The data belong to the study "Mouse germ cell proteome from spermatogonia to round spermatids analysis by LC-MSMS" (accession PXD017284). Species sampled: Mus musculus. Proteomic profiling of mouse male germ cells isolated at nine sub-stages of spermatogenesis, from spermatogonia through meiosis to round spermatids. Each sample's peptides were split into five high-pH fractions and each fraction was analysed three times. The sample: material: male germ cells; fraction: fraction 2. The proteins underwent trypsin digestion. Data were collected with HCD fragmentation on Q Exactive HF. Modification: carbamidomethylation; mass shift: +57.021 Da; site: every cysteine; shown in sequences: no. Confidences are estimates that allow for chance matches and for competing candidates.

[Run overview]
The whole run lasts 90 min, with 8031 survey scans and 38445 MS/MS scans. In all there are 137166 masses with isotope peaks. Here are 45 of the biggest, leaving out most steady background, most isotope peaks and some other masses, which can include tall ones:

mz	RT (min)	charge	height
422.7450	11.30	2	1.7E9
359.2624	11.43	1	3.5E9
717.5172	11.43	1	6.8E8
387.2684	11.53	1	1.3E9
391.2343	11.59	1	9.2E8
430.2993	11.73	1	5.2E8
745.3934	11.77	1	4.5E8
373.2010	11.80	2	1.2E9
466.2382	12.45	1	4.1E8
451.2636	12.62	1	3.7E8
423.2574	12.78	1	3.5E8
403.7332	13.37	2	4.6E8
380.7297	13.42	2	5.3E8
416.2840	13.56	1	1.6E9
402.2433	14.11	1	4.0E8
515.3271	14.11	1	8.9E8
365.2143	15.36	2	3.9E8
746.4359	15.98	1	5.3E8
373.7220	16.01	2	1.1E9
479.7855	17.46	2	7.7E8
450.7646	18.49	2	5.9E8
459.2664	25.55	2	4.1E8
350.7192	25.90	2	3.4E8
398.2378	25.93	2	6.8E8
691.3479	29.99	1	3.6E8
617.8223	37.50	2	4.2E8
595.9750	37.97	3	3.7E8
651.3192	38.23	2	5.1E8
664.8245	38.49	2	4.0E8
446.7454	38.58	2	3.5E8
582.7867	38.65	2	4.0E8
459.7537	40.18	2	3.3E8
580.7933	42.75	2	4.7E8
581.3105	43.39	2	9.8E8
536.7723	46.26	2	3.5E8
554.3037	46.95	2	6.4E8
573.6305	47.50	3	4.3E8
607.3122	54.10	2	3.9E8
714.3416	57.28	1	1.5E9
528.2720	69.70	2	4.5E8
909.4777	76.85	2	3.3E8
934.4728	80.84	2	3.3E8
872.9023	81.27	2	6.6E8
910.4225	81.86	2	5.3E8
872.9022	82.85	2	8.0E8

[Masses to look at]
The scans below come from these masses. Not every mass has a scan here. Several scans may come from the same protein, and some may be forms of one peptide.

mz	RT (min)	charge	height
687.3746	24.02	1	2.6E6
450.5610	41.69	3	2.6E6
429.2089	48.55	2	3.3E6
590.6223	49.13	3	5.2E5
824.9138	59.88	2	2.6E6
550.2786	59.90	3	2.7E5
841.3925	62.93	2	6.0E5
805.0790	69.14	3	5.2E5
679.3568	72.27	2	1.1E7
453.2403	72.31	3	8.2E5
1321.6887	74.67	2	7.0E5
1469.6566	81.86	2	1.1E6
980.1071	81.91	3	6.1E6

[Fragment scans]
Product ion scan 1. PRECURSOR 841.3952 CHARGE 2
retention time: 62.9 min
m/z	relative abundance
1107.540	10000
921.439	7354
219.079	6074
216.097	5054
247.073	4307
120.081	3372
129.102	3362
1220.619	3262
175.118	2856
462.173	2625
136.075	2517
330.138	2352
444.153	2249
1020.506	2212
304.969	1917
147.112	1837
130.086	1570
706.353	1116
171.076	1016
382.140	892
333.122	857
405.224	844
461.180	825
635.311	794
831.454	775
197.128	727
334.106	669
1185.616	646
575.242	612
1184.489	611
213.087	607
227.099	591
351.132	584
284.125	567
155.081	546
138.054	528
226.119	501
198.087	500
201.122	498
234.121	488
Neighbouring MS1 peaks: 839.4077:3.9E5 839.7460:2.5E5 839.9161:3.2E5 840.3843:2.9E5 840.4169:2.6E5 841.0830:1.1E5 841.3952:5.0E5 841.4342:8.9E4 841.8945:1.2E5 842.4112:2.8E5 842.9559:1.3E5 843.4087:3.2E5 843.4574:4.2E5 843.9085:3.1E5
Potential peptides:
- DMSQISVSQATEVMR (confident, 99%)
Source protein: Nuclear factor of activated T-cells, cytoplasmic 3 (Nfatc3, P97305)
Ion assignments:
mz,ion
175.12,y1
198.09,int SQ-H2O
201.12,int IS
216.10,int SQ
219.08,a2
247.07,b2
334.11,b3
405.22,y3
444.15,b4-H2O
575.24,b5
635.31,y5
706.35,y6
921.44,y8
1020.51,y9
1107.54,y10
1220.62,y11

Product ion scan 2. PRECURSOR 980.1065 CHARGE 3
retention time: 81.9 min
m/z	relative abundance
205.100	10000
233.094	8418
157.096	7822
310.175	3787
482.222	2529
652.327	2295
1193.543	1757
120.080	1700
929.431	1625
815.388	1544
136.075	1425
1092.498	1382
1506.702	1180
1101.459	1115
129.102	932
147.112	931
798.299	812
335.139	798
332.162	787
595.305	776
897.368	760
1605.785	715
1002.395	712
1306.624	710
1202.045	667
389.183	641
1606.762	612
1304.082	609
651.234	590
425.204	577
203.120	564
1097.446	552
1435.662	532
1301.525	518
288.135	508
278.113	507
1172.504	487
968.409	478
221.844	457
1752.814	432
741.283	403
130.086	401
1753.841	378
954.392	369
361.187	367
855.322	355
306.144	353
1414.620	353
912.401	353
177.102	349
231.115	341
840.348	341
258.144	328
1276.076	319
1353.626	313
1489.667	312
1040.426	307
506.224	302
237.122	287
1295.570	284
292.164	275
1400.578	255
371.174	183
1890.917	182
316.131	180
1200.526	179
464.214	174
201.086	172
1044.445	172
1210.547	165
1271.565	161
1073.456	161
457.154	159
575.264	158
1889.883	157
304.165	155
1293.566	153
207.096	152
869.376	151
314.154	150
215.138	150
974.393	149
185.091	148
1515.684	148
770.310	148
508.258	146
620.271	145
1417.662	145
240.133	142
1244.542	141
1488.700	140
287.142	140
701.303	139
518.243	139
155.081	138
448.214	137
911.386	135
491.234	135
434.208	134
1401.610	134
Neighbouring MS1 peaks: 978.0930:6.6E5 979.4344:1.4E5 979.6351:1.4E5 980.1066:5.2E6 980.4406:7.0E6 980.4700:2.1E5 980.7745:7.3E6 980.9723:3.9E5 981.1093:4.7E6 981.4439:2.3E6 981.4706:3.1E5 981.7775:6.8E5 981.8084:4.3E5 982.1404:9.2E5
Potential peptides:
- TMVGFGPEDDHFVAELTYNYGIGDYK (confident, 99%)
Source protein: Glyoxalase domain-containing protein 4 (Glod4, Q9CPV4)
Ion assignments:
mz,ion
120.08,F immonium
129.10,y1-H2O
130.09,y1-NH3
136.08,Y immonium
147.11,y1
155.08,int GP
157.10,int VG
201.09,int AE
203.12,int MV-CO
205.10,a2
215.14,int LT
231.12,int MV
233.09,b2
278.11,int YN
288.14,int MVG
292.16,y2-H2O
304.17,a3
310.18,y2
314.15,b3-H2O
332.16,b3
361.19,a4
371.17,b4-H2O
389.18,b4
425.20,y3
448.21,int NYGI
457.15,int PEDD
464.21,y4-H2O
482.22,y4
518.24,b5-H2O
575.26,b6-H2O
595.31,y5
652.33,y6
741.28,int PEDDHF
815.39,y7
912.40,y8-NH3
929.43,y8
1092.50,y9
1172.50,b21++
1193.54,y10
1202.05,y21++
1295.57,y23-NH3++
1304.08,y23++
1306.62,y11
1353.63,y24++
1417.66,y12-H2O
1435.66,y12
1488.70,y13-H2O
1489.67,y13-NH3
1506.70,y13
1605.79,y14
1889.88,y16

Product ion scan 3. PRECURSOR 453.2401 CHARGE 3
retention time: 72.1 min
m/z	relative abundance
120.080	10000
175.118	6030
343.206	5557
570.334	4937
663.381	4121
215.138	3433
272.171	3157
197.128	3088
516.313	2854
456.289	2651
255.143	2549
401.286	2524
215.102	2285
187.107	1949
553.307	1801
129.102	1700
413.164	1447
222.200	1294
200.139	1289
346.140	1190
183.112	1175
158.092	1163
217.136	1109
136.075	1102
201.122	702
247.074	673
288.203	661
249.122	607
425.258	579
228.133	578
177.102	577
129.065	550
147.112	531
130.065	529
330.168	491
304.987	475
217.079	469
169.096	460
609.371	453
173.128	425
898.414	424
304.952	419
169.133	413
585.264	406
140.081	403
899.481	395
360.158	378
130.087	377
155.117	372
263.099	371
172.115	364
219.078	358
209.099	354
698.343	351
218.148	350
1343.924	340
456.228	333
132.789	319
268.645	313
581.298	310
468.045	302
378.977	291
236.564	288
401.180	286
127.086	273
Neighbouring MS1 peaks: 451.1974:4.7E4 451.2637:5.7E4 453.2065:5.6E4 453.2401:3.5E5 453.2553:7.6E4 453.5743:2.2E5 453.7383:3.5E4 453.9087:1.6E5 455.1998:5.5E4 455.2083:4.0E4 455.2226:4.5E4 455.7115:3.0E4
Potential peptides:
- VDMLSEINIAPR (confident, 99%)
Source protein: CCR4-NOT transcription complex subunit 1 (Cnot1, Q6ZQ08)
Ion assignments:
mz,ion
158.09,y1-NH3
175.12,y1
187.11,a2
215.10,b2
255.14,y2-NH3
272.17,y2
343.21,y3
346.14,b3
360.16,int DML
456.29,y4
553.31,y5-NH3
570.33,y5
899.48,y8

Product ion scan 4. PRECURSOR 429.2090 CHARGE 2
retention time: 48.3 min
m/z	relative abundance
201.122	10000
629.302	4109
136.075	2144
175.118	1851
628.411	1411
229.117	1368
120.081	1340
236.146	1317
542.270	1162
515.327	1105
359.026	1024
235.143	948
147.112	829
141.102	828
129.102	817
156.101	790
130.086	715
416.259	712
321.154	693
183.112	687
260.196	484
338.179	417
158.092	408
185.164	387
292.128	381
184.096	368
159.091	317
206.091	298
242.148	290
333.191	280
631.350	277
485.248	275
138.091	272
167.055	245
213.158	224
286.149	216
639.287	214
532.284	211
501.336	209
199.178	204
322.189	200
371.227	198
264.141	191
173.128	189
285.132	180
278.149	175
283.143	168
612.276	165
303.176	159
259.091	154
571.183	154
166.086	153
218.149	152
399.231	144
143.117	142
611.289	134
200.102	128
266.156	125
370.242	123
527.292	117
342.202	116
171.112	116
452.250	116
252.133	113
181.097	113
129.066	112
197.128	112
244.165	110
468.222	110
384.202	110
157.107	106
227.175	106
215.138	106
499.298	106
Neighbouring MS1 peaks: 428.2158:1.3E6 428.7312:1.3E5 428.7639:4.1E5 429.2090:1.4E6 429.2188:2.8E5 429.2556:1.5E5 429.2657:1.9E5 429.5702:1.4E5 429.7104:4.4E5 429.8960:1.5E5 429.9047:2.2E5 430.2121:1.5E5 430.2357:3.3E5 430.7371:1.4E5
Potential peptides:
- DLSGFYR (confident, 99%)
Source protein: Nuclear speckle splicing regulatory protein 1 (Nsrp1, Q5NCR9)
Ion assignments:
mz,ion
120.08,F immonium
136.08,Y immonium
157.11,y1-H2O
158.09,y1-NH3
175.12,y1
201.12,a2
229.12,b2
292.13,int SGF
321.15,y2-NH3
338.18,y2
468.22,y3-NH3
485.25,y3
542.27,y4
611.29,y5-H2O
612.28,y5-NH3
629.30,y5

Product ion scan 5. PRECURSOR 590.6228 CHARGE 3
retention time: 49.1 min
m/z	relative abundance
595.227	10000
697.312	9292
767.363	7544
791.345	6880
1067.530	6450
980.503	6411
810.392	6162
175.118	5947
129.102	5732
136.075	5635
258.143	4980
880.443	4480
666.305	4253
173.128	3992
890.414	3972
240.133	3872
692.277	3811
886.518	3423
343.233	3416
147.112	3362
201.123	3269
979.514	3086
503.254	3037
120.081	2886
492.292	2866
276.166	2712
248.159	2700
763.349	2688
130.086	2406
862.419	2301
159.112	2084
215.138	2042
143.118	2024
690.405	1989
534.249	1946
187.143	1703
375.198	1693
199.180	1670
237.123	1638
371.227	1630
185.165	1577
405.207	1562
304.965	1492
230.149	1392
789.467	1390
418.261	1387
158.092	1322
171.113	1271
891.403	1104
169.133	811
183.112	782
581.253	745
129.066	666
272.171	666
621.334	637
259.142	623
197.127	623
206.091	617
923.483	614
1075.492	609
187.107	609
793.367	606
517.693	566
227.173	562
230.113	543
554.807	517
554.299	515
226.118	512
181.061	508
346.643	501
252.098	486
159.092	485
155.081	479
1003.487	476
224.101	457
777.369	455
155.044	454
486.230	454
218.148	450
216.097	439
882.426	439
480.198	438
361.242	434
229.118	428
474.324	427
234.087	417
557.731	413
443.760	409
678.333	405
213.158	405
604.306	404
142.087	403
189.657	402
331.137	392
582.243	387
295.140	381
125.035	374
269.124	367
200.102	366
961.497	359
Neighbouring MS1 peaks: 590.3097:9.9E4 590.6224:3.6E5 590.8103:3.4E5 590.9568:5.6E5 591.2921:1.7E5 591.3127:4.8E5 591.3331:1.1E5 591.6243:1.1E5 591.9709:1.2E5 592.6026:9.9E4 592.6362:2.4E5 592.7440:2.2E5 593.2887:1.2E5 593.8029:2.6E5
Potential peptides:
- RYCDPVVLTYQAER (confident, 99%)
Source protein: CCR4-NOT transcription complex subunit 1 (Cnot1, Q6ZQ08)
Ion assignments:
mz,ion
136.08,Y immonium
158.09,y1-NH3
175.12,y1
346.64,b5++
375.20,y3
480.20,b3
486.23,y4-NH3
503.25,y4
595.23,b4
692.28,b5
763.35,a6
767.36,y6
791.35,b6
862.42,a7
880.44,y7
890.41,b7
961.50,y8-H2O
979.51,y8

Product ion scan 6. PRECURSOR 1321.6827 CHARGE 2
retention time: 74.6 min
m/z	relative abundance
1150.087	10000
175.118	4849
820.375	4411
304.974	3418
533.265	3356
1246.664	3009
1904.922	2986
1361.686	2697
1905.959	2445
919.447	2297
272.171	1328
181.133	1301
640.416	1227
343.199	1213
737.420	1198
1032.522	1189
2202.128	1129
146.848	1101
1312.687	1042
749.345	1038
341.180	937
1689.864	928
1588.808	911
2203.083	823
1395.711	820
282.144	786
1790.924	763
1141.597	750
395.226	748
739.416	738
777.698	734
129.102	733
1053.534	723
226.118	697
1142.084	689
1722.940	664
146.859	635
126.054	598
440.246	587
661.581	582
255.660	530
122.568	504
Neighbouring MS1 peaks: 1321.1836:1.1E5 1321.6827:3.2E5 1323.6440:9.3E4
Potential peptides:
- KDVPPSINTTNIDTLLVATDQTER via the M+1 peak (confident, 99%)
Source protein: CCR4-NOT transcription complex subunit 1 (Cnot1, Q6ZQ08)
Ion assignments:
mz,ion
175.12,y1
226.12,b2-H2O
282.14,int PPS
343.20,b3
395.23,int PPSI
440.25,b4
533.27,y4
737.42,b7
749.35,y6
820.38,y7
919.45,y8
1032.52,y9
1141.60,y21-NH3++
1150.09,y21++
1246.66,y11
1312.69,p-NH3++
1361.69,y12
1395.71,b13
1588.81,y14
1689.86,y15
1722.94,b16
1790.92,y16
1904.92,y17
2202.13,y20

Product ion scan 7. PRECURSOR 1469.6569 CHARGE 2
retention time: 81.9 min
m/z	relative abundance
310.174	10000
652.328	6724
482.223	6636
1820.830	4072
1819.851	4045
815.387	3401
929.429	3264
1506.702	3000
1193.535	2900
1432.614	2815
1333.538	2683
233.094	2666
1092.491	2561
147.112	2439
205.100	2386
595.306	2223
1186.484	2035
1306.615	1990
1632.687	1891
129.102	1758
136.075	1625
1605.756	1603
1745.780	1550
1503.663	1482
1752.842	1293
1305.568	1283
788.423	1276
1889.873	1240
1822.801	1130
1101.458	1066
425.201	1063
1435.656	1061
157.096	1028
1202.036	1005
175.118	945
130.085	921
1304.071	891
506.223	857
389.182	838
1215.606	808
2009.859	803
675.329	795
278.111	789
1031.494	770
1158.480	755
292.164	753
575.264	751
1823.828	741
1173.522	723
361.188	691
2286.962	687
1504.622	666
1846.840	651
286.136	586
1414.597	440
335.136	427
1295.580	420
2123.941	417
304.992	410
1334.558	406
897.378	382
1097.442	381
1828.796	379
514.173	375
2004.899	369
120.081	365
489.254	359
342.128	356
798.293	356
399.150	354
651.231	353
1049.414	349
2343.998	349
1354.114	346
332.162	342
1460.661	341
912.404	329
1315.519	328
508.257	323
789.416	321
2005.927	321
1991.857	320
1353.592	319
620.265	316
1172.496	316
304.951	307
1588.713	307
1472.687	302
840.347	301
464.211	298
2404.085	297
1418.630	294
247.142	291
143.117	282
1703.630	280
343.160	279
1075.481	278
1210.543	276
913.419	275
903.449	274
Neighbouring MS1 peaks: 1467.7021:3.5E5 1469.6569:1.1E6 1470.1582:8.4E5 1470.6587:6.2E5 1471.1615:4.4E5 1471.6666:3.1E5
The same neutral mass as scan 2, at another charge and at about the same time. Recurring here: scan 2's y10, y11, y12, y13, y14, y16, y21++ and y23++.
Potential peptides:
- TMVGFGPEDDHFVAELTYNYGIGDYK (confident, 99%)
Source protein: Glyoxalase domain-containing protein 4 (Glod4, Q9CPV4)
Ion assignments:
mz,ion
120.08,F immonium
129.10,y1-H2O
130.09,y1-NH3
136.08,Y immonium
147.11,y1
157.10,int VG
205.10,a2
233.09,b2
247.14,int FV
278.11,int YN
286.14,int IGD
292.16,y2-H2O
310.17,y2
332.16,b3
342.13,int PED
343.16,int GIGD
361.19,a4
389.18,b4
399.15,int GPED
425.20,y3
464.21,y4-H2O
482.22,y4
575.26,b6-H2O
595.31,y5
652.33,y6
815.39,y7
912.40,y8-NH3
929.43,y8
1049.41,b10
1075.48,y9-NH3
1092.49,y9
1158.48,a11
1172.50,b21++
1173.52,y20++
1186.48,b11
1193.54,y10
1202.04,y21++
1295.58,y23-NH3++
1304.07,y23++
1306.62,y11
1315.52,b12-H2O
1333.54,b12
1353.59,y24++
1414.60,b13-H2O
1418.63,y12-NH3
1432.61,b13
1435.66,y12
1460.66,p-H2O++
1503.66,b14
1506.70,y13
1588.71,y14-NH3
1605.76,y14
1632.69,b15
1745.78,b16
1752.84,y15
1828.80,b17-H2O
1846.84,b17
1889.87,y16
1991.86,b18-H2O
2004.90,y17
2009.86,b18
2123.94,b19
2286.96,b20
2344.00,b21

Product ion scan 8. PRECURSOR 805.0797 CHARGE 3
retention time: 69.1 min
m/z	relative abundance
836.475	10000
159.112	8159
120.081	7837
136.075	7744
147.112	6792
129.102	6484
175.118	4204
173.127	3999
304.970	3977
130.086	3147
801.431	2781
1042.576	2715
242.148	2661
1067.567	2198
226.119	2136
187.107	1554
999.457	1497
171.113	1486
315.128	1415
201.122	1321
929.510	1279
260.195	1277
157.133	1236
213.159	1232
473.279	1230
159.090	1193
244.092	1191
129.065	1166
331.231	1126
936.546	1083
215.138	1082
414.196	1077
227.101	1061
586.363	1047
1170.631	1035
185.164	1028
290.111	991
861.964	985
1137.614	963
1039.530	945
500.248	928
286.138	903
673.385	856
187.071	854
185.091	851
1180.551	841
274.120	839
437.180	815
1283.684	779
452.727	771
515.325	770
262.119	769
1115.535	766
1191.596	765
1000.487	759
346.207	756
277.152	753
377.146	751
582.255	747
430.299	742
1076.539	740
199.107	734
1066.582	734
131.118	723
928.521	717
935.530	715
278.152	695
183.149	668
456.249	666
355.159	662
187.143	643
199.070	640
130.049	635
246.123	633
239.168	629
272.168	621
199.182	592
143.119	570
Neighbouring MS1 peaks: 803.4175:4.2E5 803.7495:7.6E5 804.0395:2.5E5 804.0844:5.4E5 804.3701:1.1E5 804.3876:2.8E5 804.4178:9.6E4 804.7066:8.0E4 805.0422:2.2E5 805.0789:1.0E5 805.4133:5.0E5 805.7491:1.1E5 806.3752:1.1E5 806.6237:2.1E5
Potential peptides:
- VADQIASEQGMLQLQQENVALK (confident, 99%)
Source protein: Golgin subfamily A member 1 (Golga1, Q9CW79)
Ion assignments:
mz,ion
129.10,y1-H2O
130.09,y1-NH3
143.12,a2
147.11,y1
171.11,b2
260.20,y2
286.14,b3
315.13,int ADQ
331.23,y3
414.20,b4
430.30,y4
456.25,y8-H2O++
673.39,y6
801.43,y7
929.51,y8
999.46,b10
1042.58,y9
1170.63,y10

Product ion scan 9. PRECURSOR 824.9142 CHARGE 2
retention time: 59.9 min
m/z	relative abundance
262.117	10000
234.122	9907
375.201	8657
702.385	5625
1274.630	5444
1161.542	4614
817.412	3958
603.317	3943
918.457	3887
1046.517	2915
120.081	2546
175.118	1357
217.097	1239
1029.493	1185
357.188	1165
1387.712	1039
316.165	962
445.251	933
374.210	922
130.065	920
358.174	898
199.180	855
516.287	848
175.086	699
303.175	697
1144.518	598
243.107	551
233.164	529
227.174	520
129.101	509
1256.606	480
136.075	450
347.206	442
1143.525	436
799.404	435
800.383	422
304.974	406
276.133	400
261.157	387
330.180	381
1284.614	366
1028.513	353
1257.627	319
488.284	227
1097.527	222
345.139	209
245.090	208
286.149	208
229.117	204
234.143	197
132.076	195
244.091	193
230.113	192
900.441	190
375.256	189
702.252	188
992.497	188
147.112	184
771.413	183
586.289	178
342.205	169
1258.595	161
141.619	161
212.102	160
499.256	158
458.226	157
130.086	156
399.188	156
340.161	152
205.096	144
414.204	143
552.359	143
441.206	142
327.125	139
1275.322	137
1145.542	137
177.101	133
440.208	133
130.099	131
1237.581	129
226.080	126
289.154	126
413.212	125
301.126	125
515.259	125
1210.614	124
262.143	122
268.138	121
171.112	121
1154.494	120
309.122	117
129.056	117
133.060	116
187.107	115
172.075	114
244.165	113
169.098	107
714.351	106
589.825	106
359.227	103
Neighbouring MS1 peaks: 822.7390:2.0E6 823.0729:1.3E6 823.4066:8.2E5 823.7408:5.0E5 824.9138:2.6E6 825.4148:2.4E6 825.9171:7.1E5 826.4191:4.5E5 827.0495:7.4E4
Potential peptides:
- NFILDQTN[+0.9840]VSAAAQR (confident, 99%)
Source protein: Heterogeneous nuclear ribonucleoprotein U (Hnrnpu, Q8VEK3)
Ion assignments:
mz,ion
120.08,F immonium
169.10,int VS-H2O
175.12,y1
187.11,int VS
199.18,int IL-CO
212.10,int QT-H2O
227.17,int IL
229.12,int LD
230.11,int QT
233.16,int FI-CO
234.12,a2
244.09,int DQ
245.09,b2-NH3
261.16,int FI
262.12,b2
286.15,y2-NH3
303.18,y2
345.14,int DQT
347.21,a3
357.19,b3-H2O
358.17,b3-NH3
374.21,y3
375.20,b3
445.25,y4
458.23,int LDQT
488.28,b4
499.26,y5-NH3
516.29,y5
586.29,b5-NH3
603.32,b5
702.39,y7
799.40,y8-H2O
800.38,y8-NH3
817.41,y8
900.44,y9-H2O
918.46,y9
1029.49,b9-NH3
1046.52,b9
1143.53,y11-H2O
1144.52,y11-NH3
1161.54,y11
1256.61,y12-H2O
1258.60,b12-NH3
1274.63,y12
1387.71,y13

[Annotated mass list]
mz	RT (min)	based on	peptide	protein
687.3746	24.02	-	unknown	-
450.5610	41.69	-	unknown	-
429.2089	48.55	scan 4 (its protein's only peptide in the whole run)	DLSGFYR	Nsrp1 (rests on one peptide)
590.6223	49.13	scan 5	RYCDPVVLTYQAER	Cnot1
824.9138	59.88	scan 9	NFILDQTN[+0.9840]VSAAAQR	Hnrnpu
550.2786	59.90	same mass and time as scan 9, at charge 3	NFILDQTN[+0.9840]VSAAAQR	Hnrnpu
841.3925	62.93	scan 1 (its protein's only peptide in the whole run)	DMSQISVSQATEVMR	Nfatc3 (rests on one peptide)
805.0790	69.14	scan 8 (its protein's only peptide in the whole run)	VADQIASEQGMLQLQQENVALK	Golga1 (rests on one peptide)
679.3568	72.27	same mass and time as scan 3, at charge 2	VDMLSEINIAPR	Cnot1
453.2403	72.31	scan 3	VDMLSEINIAPR	Cnot1
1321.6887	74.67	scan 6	KDVPPSINTTNIDTLLVATDQTER via the M+1 peak	Cnot1
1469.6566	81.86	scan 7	TMVGFGPEDDHFVAELTYNYGIGDYK	Glod4
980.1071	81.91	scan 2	TMVGFGPEDDHFVAELTYNYGIGDYK	Glod4

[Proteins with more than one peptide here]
- Scans 3, 5 and 6: 3 peptides of CCR4-NOT transcription complex subunit 1 (Cnot1, Q6ZQ08). These scans cover residues 1063-1086, 1538-1551 and 2151-2162 of its 2375 residues.